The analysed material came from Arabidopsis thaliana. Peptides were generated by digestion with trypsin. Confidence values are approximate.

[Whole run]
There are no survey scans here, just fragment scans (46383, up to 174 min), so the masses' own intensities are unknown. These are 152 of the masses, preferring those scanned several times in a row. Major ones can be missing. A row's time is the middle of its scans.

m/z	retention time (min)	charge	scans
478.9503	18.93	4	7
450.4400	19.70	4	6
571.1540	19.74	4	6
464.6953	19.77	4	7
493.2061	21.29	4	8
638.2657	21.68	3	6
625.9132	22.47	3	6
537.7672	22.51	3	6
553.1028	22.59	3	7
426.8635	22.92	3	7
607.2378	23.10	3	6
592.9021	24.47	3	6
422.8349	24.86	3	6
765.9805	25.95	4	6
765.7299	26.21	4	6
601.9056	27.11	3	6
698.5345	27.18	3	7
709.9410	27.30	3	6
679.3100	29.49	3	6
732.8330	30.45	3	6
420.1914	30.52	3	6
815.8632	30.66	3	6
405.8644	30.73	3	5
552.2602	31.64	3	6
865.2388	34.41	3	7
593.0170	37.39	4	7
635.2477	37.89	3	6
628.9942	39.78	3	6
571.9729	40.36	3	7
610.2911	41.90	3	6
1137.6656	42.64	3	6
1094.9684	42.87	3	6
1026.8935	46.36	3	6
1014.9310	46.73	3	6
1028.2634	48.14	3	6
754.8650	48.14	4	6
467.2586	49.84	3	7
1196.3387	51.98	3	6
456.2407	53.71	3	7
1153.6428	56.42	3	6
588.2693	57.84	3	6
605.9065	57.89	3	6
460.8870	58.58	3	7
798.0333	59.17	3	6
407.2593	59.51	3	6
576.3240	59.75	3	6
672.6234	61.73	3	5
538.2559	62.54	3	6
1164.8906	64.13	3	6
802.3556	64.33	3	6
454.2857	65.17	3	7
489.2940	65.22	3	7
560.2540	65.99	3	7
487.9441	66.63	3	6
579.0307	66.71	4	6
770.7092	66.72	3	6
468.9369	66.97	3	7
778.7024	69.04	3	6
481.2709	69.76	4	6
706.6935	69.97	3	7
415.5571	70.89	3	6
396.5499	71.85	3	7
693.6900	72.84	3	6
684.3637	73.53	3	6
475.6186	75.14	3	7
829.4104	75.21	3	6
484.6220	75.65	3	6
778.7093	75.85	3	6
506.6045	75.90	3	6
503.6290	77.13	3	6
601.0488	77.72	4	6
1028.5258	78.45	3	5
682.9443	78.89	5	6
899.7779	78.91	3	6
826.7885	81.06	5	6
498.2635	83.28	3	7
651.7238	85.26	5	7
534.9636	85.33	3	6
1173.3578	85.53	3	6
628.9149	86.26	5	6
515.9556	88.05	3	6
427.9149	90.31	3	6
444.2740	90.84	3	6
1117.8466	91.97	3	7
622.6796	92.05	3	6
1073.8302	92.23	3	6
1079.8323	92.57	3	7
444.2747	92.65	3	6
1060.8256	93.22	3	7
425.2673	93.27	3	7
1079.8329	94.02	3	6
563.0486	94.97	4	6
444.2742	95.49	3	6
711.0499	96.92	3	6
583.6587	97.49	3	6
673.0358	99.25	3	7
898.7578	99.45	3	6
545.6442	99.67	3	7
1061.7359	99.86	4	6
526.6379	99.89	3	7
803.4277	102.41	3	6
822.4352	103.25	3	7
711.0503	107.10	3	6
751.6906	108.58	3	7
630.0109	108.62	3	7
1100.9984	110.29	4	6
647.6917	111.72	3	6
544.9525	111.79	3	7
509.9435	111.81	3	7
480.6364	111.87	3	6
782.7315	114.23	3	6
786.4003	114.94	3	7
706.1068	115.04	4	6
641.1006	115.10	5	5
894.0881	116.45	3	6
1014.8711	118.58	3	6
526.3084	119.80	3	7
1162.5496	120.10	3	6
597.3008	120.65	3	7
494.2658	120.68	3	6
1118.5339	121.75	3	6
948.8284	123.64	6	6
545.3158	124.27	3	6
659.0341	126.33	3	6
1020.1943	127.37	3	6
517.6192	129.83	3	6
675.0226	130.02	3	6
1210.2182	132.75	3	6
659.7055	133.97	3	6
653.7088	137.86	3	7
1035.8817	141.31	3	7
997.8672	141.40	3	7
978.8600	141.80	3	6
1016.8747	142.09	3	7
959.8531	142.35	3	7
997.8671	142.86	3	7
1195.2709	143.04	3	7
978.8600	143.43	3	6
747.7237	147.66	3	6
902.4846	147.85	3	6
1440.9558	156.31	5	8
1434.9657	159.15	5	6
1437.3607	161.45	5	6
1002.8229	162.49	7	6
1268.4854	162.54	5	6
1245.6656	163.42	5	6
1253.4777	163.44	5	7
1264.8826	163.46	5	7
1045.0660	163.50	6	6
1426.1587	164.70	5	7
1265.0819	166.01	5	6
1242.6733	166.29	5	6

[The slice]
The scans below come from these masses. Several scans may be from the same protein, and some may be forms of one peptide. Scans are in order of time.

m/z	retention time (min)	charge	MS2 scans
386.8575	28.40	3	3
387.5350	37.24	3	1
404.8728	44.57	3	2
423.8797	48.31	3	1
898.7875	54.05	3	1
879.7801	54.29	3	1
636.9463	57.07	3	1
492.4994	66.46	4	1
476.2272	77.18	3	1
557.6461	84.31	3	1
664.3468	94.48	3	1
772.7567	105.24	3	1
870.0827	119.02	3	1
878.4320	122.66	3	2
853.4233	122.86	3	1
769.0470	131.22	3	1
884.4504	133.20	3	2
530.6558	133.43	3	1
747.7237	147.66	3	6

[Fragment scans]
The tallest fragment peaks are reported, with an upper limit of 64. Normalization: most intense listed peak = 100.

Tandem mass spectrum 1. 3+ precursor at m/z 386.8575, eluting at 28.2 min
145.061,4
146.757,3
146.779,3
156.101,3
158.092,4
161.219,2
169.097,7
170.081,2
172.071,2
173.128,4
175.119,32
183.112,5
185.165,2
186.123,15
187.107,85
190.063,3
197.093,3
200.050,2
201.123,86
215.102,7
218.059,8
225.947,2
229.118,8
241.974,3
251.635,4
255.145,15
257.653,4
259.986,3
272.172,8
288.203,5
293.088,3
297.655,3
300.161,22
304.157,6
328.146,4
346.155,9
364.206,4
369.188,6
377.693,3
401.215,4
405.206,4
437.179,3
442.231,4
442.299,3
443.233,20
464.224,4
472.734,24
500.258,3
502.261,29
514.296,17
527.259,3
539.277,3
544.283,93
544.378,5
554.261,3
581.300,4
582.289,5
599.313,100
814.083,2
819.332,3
Fragment assignments:
ion	m/z
y(1)	175.119
y(2)	304.157
y(3)	405.206
y(4)	502.261
y(4)^2	251.635
y(5)	599.313
y(5)^2	300.161
y(6)^2	364.206
y(8)^2	472.734
b(2)	215.102
y(1)-17	158.092
y(5)-18	581.300
y(5)-17	582.289
y(8)-17^2	464.224
b(2)-18	197.093
a(2)	187.107
GK internal	186.123
C[+57.0215]G-28 internal	190.063
C[+57.0215]G internal	218.059
C[+57.0215]GK internal	346.155
ID: DVC[+57.0215]GKPPTER, 99%

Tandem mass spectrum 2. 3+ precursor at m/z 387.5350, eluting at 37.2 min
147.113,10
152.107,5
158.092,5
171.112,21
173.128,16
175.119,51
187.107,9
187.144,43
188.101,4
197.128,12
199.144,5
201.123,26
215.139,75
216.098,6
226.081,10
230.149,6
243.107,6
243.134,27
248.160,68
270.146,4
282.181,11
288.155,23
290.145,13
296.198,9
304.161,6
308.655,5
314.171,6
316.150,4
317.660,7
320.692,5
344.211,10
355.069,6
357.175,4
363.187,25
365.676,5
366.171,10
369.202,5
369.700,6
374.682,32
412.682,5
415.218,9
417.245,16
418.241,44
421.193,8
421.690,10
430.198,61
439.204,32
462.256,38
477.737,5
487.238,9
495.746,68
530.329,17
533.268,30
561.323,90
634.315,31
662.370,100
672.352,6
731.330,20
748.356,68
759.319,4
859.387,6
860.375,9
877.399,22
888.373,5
Fragment assignments:
ion	m/z
y(1)	175.119
y(2)	290.145
y(3)	418.241
y(4)	533.268
y(5)	634.315
y(5)^2	317.660
y(6)	748.356
y(6)^2	374.682
y(7)	877.399
y(7)^2	439.204
y(8)^2	495.746
b(2)	171.112
y(1)-17	158.092
y(5)-18^2	308.655
y(6)-17	731.330
y(6)-18^2	365.676
y(6)-17^2	366.171
y(7)-18	859.387
y(7)-17	860.375
y(7)-18^2	430.198
NT-28 internal	188.101
LE-28 internal	215.139
NT internal	216.098
LE internal	243.134
LEN internal	357.175
ID: GLLENTDKDR, 99%

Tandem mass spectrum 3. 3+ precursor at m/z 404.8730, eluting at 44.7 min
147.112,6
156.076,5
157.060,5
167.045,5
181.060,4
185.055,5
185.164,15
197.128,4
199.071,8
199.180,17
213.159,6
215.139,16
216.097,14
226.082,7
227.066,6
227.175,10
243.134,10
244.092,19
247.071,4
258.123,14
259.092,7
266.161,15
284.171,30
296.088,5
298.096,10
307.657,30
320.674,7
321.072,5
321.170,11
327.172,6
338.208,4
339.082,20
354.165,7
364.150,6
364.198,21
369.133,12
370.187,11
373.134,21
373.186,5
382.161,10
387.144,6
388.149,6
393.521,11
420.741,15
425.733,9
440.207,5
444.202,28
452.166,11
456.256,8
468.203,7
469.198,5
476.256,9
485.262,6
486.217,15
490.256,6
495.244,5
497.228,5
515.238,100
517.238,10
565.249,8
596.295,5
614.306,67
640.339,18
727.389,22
Fragment assignments:
ion	m/z
y(1)	147.112
y(2)	284.171
y(3)	444.202
y(4)	515.238
y(4)^2	258.123
y(5)	614.306
y(5)^2	307.657
y(6)	727.389
y(6)^2	364.198
y(7)^2	420.741
y(8)^2	485.262
b(2)	244.092
b(3)	373.134
b(4)	486.217
y(2)-18	266.161
y(4)-18	497.228
y(8)-18^2	476.256
b(2)-18	226.082
b(2)-17	227.066
b(4)-18	468.203
a(2)	216.097
LV-28 internal	185.164
LL-28 internal	199.180
LV internal	213.159
EL-28 internal	215.139
LL internal	227.175
EL internal	243.134
EE internal	259.092
C[+57.0215]H internal	298.096
AC[+57.0215]H internal	369.133
ID: NEELLVAC[+57.0215]HK, 99%

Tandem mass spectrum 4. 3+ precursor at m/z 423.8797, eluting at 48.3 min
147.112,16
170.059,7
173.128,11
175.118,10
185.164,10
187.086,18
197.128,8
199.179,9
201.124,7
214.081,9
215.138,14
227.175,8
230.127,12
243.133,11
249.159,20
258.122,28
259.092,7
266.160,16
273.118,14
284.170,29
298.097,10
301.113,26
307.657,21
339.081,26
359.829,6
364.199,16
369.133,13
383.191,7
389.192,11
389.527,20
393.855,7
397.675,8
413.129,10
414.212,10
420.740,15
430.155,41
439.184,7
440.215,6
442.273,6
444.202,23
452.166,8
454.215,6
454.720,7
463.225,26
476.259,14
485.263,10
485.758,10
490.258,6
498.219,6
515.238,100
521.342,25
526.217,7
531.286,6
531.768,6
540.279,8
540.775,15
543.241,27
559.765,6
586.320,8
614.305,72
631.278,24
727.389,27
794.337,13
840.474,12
Compared with scan 3, the neutral mass is about 57.02 Da heavier. Recurring here: that scan's y(4), y(4)^2, y(5), y(5)^2, y(6), y(6)^2, y(7)^2 and y(8)^2. Moved by the same mass: scan 3's b(2) to 301.113, b(3) to 430.155, b(4) to 543.241.
Fragment assignments:
ion	m/z
y(1)	147.112
y(2)	284.170
y(3)	444.202
y(4)	515.238
y(4)^2	258.122
y(5)	614.305
y(5)^2	307.657
y(6)	727.389
y(6)^2	364.199
y(7)	840.474
y(7)^2	420.740
y(8)^2	485.263
b(2)	301.113
b(3)	430.155
b(4)	543.241
y(2)-18	266.160
y(8)-18^2	476.259
y(9)-18^2	540.775
b(3)-17	413.129
b(4)-17	526.217
a(2)	273.118
LL-28 internal	199.179
EL-28 internal	215.138
LL internal	227.175
EL internal	243.133
EE internal	259.092
C[+57.0215]H internal	298.097
AC[+57.0215]H internal	369.133
ID: [+57.0215]-NEELLVAC[+57.0215]HK, 65% / NE[+57.0215]ELLVAC[+57.0215]HK, 10%

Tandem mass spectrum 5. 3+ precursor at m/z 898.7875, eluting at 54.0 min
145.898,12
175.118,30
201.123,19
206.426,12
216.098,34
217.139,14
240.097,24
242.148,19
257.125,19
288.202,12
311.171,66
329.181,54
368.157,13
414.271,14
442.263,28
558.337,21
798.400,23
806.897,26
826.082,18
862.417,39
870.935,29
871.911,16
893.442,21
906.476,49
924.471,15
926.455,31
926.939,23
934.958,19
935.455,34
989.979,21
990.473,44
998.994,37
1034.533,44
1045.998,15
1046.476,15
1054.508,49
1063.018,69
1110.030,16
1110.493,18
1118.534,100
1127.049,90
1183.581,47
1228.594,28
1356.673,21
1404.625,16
Fragment assignments:
ion	m/z
y(1)	175.118
y(2)	288.202
y(5)	558.337
y(8)	906.476
y(9)	1034.533
y(11)	1356.673
y(13)^2	806.897
y(14)^2	870.935
y(15)^2	934.958
y(16)^2	998.994
y(17)^2	1063.018
y(18)^2	1127.049
y(19)^2	1183.581
b(2)	201.123
b(3)	329.181
b(4)	442.263
y(14)-17^2	862.417
y(15)-17^2	926.455
y(16)-17^2	990.473
y(17)-17^2	1054.508
y(18)-17^2	1118.534
b(3)-18	311.171
a(4)	414.271
SQ internal	216.098
QI internal	242.148
QQ internal	257.125
y(15)^2 M+1	935.455
ID: LSQIQQQQQQQQH[+57.0215]QGQYGNVLR, 75%

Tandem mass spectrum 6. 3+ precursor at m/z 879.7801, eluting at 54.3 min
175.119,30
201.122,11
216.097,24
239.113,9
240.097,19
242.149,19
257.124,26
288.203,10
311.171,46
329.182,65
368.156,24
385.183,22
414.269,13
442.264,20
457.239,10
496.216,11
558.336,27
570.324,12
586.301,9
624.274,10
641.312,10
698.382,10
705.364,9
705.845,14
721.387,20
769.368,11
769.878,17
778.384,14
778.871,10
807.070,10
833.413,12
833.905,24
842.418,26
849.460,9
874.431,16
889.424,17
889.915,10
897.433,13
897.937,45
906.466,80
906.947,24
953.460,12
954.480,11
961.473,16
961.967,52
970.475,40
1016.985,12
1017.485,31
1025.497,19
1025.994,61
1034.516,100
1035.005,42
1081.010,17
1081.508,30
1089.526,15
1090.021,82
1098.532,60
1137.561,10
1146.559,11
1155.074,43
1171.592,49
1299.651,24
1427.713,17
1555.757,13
Fragment assignments:
ion	m/z
y(1)	175.119
y(2)	288.203
y(5)	558.336
y(7)	849.460
y(10)	1171.592
y(10)^2	586.301
y(11)	1299.651
y(12)	1427.713
y(13)	1555.757
y(13)^2	778.384
y(14)^2	842.418
y(16)^2	970.475
y(18)^2	1098.532
y(19)^2	1155.074
b(2)	201.122
b(3)	329.182
b(4)	442.264
b(5)	570.324
b(6)	698.382
y(12)-17^2	705.845
y(13)-17^2	769.878
y(14)-17^2	833.905
y(15)-17^2	897.937
y(16)-17^2	961.967
y(17)-17^2	1025.994
y(18)-17^2	1090.021
y(19)-17^2	1146.559
b(3)-18	311.171
a(4)	414.269
SQ internal	216.097
QI internal	242.149
QQ internal	257.124
QQQ internal	385.183
SQIQ internal	457.239
ID: LSQIQQQQQQQQHQGQYGNVLR, 99%

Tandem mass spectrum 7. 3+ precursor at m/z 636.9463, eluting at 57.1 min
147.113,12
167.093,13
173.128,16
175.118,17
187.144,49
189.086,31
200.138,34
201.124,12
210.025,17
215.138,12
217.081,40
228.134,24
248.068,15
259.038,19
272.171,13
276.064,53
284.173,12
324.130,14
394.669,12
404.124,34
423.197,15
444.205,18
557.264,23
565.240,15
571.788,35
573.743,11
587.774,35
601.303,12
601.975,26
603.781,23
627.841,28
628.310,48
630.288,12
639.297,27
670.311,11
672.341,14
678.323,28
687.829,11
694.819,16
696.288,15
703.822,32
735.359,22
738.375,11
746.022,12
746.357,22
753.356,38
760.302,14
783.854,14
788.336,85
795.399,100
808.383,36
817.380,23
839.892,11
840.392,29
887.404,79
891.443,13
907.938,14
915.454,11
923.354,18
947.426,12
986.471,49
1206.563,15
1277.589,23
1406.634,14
Fragment assignments:
ion	m/z
y(1)	147.113
y(2)	284.173
y(5)	557.264
y(6)	628.310
y(7)	788.336
y(7)^2	394.669
y(8)	887.404
y(8)^2	444.205
y(9)	986.471
y(11)	1206.563
y(11)^2	603.781
y(12)	1277.589
y(12)^2	639.297
y(13)	1406.634
y(13)^2	703.822
y(14)^2	753.356
y(15)^2	817.380
b(2)	276.064
b(3)	404.124
b(8)	923.354
y(12)-18^2	630.288
y(13)-18^2	694.819
y(15)-18^2	808.383
a(2)	248.068
SE-28 internal	189.086
QV-28 internal	200.138
SE internal	217.081
QV internal	228.134
ID: DC[+57.0215]QVEAGYVVC[+57.0215]AGSEHK, 99%

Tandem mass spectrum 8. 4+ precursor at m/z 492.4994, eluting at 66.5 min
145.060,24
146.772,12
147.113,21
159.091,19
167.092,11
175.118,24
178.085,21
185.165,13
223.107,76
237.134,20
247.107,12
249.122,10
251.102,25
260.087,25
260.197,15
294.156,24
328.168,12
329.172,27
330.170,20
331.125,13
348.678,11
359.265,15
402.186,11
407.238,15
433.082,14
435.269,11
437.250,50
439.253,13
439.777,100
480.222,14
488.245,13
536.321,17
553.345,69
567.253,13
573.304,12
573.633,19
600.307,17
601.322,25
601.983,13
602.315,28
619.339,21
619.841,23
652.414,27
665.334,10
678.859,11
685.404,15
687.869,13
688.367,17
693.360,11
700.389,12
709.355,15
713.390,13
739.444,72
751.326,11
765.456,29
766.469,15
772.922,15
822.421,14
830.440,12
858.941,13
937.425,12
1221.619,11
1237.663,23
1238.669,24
Fragment assignments:
ion	m/z
y(1)	147.113
y(2)	260.197
y(3)	359.265
y(5)	553.345
y(6)	652.414
y(7)	739.444
y(11)	1237.663
y(11)^2	619.339
y(12)^2	687.869
y(14)^2	772.922
y(15)^2	830.440
y(16)^2	858.941
y(17)^3	601.983
b(2)	251.102
y(5)-17	536.321
y(12)-18^2	678.859
a(2)	223.107
precursor-17^4	488.245
SGD internal	260.087
VGH internal	294.156
SGDA internal	331.125
GHVI internal	407.238
immonium W	159.091
y(17)^3 M+1	602.315
y(11)^2 M+1	619.841
y(12)^2 M+1	688.367
y(11) M+1	1238.669
ID: YSGDAVHPSWQSVGHVIK, 99%

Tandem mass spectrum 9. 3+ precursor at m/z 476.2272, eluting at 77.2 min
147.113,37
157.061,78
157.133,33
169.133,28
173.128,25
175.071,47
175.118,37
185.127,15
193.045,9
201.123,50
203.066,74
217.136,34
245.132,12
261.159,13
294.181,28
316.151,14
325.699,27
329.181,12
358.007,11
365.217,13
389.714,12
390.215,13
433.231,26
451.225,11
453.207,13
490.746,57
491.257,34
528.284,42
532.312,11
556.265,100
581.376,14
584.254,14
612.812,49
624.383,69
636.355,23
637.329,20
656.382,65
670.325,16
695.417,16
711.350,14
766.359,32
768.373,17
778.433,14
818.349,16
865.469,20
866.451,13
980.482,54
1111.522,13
Fragment assignments:
ion	m/z
y(1)	147.113
y(2)	294.181
y(3)	365.217
y(4)	528.284
y(6)	778.433
y(6)^2	389.714
y(7)	865.469
y(7)^2	433.231
y(8)	980.482
y(8)^2	490.746
y(9)	1111.522
y(9)^2	556.265
y(10)^2	612.812
y(11)^2	670.325
b(2)	203.066
b(3)	316.151
a(2)	175.071
LM-28 internal	217.136
LM internal	245.132
DSHI internal	453.207
ID: SDLMDSHIYAFK, 99%

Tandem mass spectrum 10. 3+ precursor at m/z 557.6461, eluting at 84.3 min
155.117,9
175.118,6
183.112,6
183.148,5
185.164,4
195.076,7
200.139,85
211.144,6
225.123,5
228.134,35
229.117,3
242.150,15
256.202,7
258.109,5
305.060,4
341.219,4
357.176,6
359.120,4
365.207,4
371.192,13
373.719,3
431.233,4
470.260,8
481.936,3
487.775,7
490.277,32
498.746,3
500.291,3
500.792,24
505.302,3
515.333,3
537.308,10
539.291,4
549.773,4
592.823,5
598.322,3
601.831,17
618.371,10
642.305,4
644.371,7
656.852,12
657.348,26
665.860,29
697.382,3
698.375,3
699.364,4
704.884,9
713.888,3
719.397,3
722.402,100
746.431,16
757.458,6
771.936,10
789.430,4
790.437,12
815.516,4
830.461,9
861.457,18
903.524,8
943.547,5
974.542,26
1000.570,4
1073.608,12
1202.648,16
Fragment assignments:
ion	m/z
y(1)	175.118
y(4)	490.277
y(5)	618.371
y(6)	746.431
y(6)^2	373.719
y(7)	861.457
y(7)^2	431.233
y(8)	974.542
y(8)^2	487.775
y(9)	1073.608
y(9)^2	537.308
y(10)	1202.648
y(10)^2	601.831
y(11)^2	665.860
y(12)^2	722.402
y(12)^3	481.936
y(13)^2	771.936
b(2)	228.134
b(3)	341.219
b(5)	598.322
b(6)	697.382
y(6)-17^2	365.207
y(10)-18^2	592.823
y(11)-18^2	656.852
y(11)-17^2	657.348
y(12)-17^2	713.888
a(2)	200.139
EV internal	229.117
LQ internal	242.150
QE internal	258.109
QEV internal	357.176
LQE internal	371.192
VLQE internal	470.260
ID: [+57.0215]-AVLQEVLDQKPAFR, 80%

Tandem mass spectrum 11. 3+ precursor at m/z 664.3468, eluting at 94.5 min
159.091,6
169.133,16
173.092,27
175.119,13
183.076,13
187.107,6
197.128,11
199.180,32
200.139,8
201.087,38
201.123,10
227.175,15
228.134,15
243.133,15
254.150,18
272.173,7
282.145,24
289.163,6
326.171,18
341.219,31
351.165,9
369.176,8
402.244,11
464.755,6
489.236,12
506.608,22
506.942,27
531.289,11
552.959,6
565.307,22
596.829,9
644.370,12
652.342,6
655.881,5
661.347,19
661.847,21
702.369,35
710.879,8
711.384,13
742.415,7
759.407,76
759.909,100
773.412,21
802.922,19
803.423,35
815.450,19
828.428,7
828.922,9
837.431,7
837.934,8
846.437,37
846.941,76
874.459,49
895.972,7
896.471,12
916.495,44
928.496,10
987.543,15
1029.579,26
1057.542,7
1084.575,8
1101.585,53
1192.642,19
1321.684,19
Fragment assignments:
ion	m/z
y(1)	175.119
y(3)	402.244
y(4)	565.307
y(5)	702.369
y(6)	815.450
y(7)	916.495
y(8)	1029.579
y(9)	1192.642
y(9)^2	596.829
y(10)	1321.684
y(10)^2	661.347
y(11)^2	710.879
y(12)^2	759.407
y(13)^2	802.922
y(14)^2	846.437
y(15)^2	895.972
b(2)	201.087
y(14)-18^2	837.431
b(2)-18	183.076
b(3)-18	282.145
b(4)-18	369.176
a(2)	173.092
PV-28 internal	169.133
VS internal	187.107
PV internal	197.128
QV-28 internal	200.139
QV internal	228.134
PVE internal	326.171
PVEY internal	489.236
y(10)^2 M+1	661.847
y(11)^2 M+1	711.384
y(12)^2 M+1	759.909
y(13)^2 M+1	803.423
y(14)-18^2 M+1	837.934
y(15)^2 M+1	896.471
ID: EAVSSPVEYLTLHYQVR, 99%

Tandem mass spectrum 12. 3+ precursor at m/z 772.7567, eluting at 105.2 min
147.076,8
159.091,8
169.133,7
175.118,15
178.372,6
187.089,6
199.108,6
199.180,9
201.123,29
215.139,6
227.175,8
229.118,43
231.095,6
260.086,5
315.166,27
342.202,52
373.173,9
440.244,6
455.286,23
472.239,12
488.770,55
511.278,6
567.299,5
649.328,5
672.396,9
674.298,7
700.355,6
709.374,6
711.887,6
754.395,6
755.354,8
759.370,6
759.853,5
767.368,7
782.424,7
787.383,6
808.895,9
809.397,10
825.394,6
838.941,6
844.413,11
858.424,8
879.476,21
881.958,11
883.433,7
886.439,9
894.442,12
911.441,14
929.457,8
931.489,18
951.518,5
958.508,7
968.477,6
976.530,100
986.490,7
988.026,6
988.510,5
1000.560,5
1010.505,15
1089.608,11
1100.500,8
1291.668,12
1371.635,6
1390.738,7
Fragment assignments:
ion	m/z
y(1)	175.118
y(8)	782.424
y(9)	879.476
y(9)^2	440.244
y(10)	976.530
y(10)^2	488.770
y(11)	1089.608
y(13)	1291.668
y(14)	1390.738
y(18)^2	881.958
y(19)^2	931.489
y(20)^2	988.026
b(2)	229.118
b(3)	342.202
b(4)	455.286
y(10)-18	958.508
a(2)	201.123
IL-28 internal	199.180
IL internal	227.175
SGD internal	260.086
SGDI internal	373.173
ID: DILIVSGDIVSDIPPGAVAATHR, 99%

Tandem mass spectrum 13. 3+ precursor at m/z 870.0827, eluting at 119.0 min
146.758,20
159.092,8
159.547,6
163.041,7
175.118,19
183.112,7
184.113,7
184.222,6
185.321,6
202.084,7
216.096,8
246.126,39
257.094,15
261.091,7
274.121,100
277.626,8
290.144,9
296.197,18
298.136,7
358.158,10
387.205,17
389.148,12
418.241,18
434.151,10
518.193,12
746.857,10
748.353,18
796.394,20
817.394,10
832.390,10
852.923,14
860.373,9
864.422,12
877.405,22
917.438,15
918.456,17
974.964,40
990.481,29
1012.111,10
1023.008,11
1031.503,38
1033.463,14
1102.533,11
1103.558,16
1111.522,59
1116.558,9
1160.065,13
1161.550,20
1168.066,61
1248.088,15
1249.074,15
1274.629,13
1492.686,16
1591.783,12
Against scan 2, this peptide measures about 1447.64 Da heavier. Recurring here: scan 2's y(1), y(2), y(3), y(6) and y(7).
Fragment assignments:
ion	m/z
y(1)	175.118
y(2)	290.144
y(3)	418.241
y(6)	748.353
y(7)	877.405
y(8)	990.481
y(9)	1103.558
y(11)	1274.629
y(12)	1492.686
y(12)^2	746.857
y(13)	1591.783
y(13)^2	796.394
y(14)^2	852.923
y(15)^2	917.438
y(16)^2	974.964
y(17)^2	1031.503
y(18)^2	1111.522
y(19)^2	1168.066
y(20)^2	1248.088
y(20)^3	832.390
b(2)	274.121
b(3)	387.205
b(9)	1116.558
b(19)^2	1160.065
y(7)-17	860.373
y(17)-17^2	1023.008
y(18)-18^2	1102.533
a(2)	246.126
precursor-17^3	864.422
NT internal	216.096
LDE internal	358.158
C[+57.0215]LD internal	389.148
C[+57.0215]LC[+57.0215] internal	434.151
C[+57.0215]LDE internal	518.193
immonium W	159.092
ID: IC[+57.0215]LC[+57.0215]LDEIVW[+31.9898]NGLLENTDKDR, 90%

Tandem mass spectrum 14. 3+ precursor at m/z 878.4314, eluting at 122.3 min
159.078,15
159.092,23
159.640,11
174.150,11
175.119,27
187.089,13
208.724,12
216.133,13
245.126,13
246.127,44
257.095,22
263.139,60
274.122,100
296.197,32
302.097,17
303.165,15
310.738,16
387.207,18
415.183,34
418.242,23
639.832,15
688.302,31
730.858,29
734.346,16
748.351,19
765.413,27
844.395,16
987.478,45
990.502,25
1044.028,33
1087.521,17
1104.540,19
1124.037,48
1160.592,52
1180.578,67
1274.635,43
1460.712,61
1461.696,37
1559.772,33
Fragment assignments:
ion	m/z
y(1)	175.119
y(3)	418.242
y(6)	748.351
y(10)	1160.592
y(11)	1274.635
y(12)	1460.712
y(12)^2	730.858
y(13)	1559.772
y(16)^2	987.478
y(17)^2	1044.028
y(18)^2	1124.037
y(19)^2	1180.578
b(2)	274.122
b(3)	387.207
a(2)	246.127
DE[+57.0215] internal	302.097
LDE[+57.0215] internal	415.183
immonium W	159.092
ID: IC[+57.0215]LC[+57.0215]LDE[+57.0215]IVWNGLLENTDKDR, 50% / IC[+57.0215]LC[+57.0215]LD[+57.0215]EIVWNGLLENTDKDR, 25%

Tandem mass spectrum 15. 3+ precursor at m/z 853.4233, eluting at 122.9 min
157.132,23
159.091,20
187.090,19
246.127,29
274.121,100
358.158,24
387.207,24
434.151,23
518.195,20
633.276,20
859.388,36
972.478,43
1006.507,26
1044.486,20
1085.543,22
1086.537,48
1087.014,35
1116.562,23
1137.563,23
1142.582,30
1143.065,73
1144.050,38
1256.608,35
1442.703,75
Fragment assignments:
ion	m/z
y(7)	859.388
y(8)	972.478
y(9)	1085.543
y(10)	1142.582
y(11)	1256.608
y(12)	1442.703
y(17)^2	1006.507
y(18)^2	1086.537
y(19)^2	1143.065
b(2)	274.121
b(3)	387.207
b(9)	1116.562
b(19)^2	1144.050
a(2)	246.127
LDE internal	358.158
C[+57.0215]LC[+57.0215] internal	434.151
C[+57.0215]LDE internal	518.195
immonium W	159.091
ID: IC[+57.0215]LC[+57.0215]LDEIVWNGLLENTDKD[-18.0106]R, 35% / IC[+57.0215]LC[+57.0215]LDEIVWNGLLENTD[-18.0106]KDR, 35% / IC[+57.0215]LC[+57.0215]LDEIVWNGLLENT[-18.0106]DKDR, 10% / IC[+57.0215]LC[+57.0215]LDEIVWNGLLE[-18.0106]NTDKDR, 10%

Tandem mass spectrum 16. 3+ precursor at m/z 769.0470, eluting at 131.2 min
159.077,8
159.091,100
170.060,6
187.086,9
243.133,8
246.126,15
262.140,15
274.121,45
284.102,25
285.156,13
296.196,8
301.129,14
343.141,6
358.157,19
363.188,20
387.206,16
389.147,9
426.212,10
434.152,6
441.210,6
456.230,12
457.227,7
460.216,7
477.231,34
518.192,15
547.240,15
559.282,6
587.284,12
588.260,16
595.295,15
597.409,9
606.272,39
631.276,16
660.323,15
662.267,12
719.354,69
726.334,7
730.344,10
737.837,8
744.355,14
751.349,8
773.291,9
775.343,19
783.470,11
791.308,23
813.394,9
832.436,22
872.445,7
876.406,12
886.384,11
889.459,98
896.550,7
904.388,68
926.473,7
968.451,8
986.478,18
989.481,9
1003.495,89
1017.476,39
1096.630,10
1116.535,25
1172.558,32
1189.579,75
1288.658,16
Relative to scan 13, this peptide measures about 303.11 Da lighter. Recurring here: scan 13's b(2), b(3) and b(9). Shifted by that mass, divided by the ion's charge: that scan's y(12) to 1189.579 (y(10) here), y(12)^2 to 595.295 (y(10)^2 here), y(13) to 1288.658 (y(11) here).
Fragment assignments:
ion	m/z
y(2)	262.140
y(3)	363.188
y(4)	477.231
y(5)	606.272
y(6)	719.354
y(7)	832.436
y(8)	889.459
y(9)	1003.495
y(10)	1189.579
y(10)^2	595.295
y(11)	1288.658
b(2)	274.121
b(3)	387.206
b(4)	547.240
b(5)	660.323
b(6)	775.343
b(7)	904.388
b(8)	1017.476
b(9)	1116.535
y(5)-18	588.260
y(8)-17	872.445
y(9)-17	986.478
y(10)-17	1172.558
b(7)-18	886.384
a(2)	246.126
a(8)	989.481
EI internal	243.133
NGL internal	285.156
WN internal	301.129
C[+57.0215]LD internal	389.147
C[+57.0215]LC[+57.0215] internal	434.152
DEIV internal	457.227
C[+57.0215]LDE internal	518.192
immonium W	159.091
ID: IC[+57.0215]LC[+57.0215]LDEIVWNGLLENTDK, 99%

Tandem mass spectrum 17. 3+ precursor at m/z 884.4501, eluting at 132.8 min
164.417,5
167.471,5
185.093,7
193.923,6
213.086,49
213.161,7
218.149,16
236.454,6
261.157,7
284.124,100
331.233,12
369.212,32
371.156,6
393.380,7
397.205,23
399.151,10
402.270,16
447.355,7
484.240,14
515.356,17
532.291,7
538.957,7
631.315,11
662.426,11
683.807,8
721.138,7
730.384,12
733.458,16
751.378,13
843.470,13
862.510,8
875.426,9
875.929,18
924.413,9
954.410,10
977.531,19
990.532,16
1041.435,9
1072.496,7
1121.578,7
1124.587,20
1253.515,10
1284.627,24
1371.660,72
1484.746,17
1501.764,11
Fragment assignments:
ion	m/z
y(5)	631.315
y(6)	730.384
y(7)	843.470
y(8)	990.532
y(13)	1501.764
y(13)^2	751.378
b(9)	924.413
y(13)-17	1484.746
ID: SMSYADGLVLIPADDLFLVDNVQR, 90%

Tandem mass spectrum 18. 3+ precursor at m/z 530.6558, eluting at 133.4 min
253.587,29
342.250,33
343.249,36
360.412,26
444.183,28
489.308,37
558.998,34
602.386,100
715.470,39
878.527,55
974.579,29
Fragment assignments:
ion	m/z
y(5)	489.308
y(6)	602.386
y(7)	715.470
y(8)	878.527
y(9)-17	974.579
ID: LALAETIYIITAAVK, 90%

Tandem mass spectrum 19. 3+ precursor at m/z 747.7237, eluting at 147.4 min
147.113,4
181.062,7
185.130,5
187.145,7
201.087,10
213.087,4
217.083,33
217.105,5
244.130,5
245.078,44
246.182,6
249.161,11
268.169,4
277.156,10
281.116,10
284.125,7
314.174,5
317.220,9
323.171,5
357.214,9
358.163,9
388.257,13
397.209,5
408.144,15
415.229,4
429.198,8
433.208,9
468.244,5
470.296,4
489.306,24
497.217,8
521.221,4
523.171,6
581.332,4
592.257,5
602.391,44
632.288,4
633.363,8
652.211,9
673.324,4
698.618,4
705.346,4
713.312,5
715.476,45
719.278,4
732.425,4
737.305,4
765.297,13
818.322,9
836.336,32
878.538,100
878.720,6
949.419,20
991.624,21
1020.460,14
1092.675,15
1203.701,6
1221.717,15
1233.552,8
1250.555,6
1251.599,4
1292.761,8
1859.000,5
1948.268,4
Compared with scan 18, the neutral mass is about 651.20 Da heavier. Recurring here: scan 18's y(5), y(6), y(7) and y(8).
Fragment assignments:
ion	m/z
y(1)	147.113
y(2)	246.182
y(3)	317.220
y(4)	388.257
y(5)	489.306
y(6)	602.391
y(7)	715.476
y(8)	878.538
y(9)	991.624
y(10)	1092.675
y(11)	1221.717
y(12)	1292.761
b(2)	245.078
b(3)	408.144
b(4)	523.171
b(5)	652.211
b(6)	765.297
b(7)	836.336
b(8)	949.419
b(9)	1020.460
b(11)	1250.555
y(11)-18	1203.701
b(7)-18	818.322
a(2)	217.083
a(6)	737.305
LA internal	185.130
AE internal	201.087
TAA internal	244.130
IY-28 internal	249.161
IY internal	277.156
ELA internal	314.174
ITAA internal	357.214
DEL internal	358.163
DELA internal	429.198
ID: DEYDELALAETIYIITAAVK, 99%

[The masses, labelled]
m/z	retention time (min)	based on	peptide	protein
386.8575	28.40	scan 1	DVC[+57.0215]GKPPTER	Coatomer subunit zeta (A0A7G2DVM6)
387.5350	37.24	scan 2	GLLENTDKDR	Coatomer subunit zeta (A0A7G2DVM6)
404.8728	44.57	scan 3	NEELLVAC[+57.0215]HK	Coatomer subunit zeta (A0A7G2DVM6)
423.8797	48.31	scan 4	[+57.0215]-NEELLVAC[+57.0215]HK (uncertain)	Coatomer subunit zeta (A0A7G2DVM6), if the peptide is right
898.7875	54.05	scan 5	LSQIQQQQQQQQH[+57.0215]QGQYGNVLR (uncertain)	TAF12B, if the peptide is right
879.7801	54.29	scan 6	LSQIQQQQQQQQHQGQYGNVLR	TAF12B
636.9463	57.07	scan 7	DC[+57.0215]QVEAGYVVC[+57.0215]AGSEHK	Translation initiation factor eIF2B subunit gamma (Q1G3F7)
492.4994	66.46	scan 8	YSGDAVHPSWQSVGHVIK	UPF1
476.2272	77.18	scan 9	SDLMDSHIYAFK	Translation initiation factor eIF2B subunit gamma (Q1G3F7)
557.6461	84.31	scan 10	[+57.0215]-AVLQEVLDQKPAFR (uncertain)	Translation initiation factor eIF2B subunit gamma (Q1G3F7), if the peptide is right
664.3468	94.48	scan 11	EAVSSPVEYLTLHYQVR	UPF1
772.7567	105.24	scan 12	DILIVSGDIVSDIPPGAVAATHR	Translation initiation factor eIF2B subunit gamma (Q1G3F7)
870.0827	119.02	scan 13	IC[+57.0215]LC[+57.0215]LDEIVW[+31.9898]NGLLENTDKDR	Coatomer subunit zeta (A0A7G2DVM6)
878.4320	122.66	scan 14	IC[+57.0215]LC[+57.0215]LDE[+57.0215]IVWNGLLENTDKDR (only a guess)	Coatomer subunit zeta (A0A7G2DVM6), if the peptide is right
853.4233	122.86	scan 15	IC[+57.0215]LC[+57.0215]LDEIVWNGLLENTDKD[-18.0106]R (site uncertain)	Coatomer subunit zeta (A0A7G2DVM6)
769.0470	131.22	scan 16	IC[+57.0215]LC[+57.0215]LDEIVWNGLLENTDK	Coatomer subunit zeta (A0A7G2DVM6)
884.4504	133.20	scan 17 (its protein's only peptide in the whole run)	SMSYADGLVLIPADDLFLVDNVQR	PCH2 (rests on one peptide)
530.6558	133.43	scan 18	LALAETIYIITAAVK	Coatomer subunit zeta (A0A7G2DVM6)
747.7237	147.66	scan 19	DEYDELALAETIYIITAAVK	Coatomer subunit zeta (A0A7G2DVM6)

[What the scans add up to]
- Scans 1, 2, 3, 13, 15, 16, 18 and 19: 7 peptides of Coatomer subunit zeta (AT9943_LOCUS1327, A0A7G2DVM6). These scans cover residues 86-95, 115-144 and 153-173 of its 186 residues. Scans 4 and 14 may belong here too.
- Scans 7, 9 and 12: 3 peptides of Translation initiation factor eIF2B subunit gamma (At5g19485, Q1G3F7). These scans cover residues 105-127, 205-216 and 433-449 of its 456 residues. Scan 10 may belong here too.
- Scans 8 and 11: 2 peptides of Regulator of nonsense transcripts 1 homolog (UPF1, Q9FJR0). These scans cover residues 385-402 and 568-584 of its 1254 residues.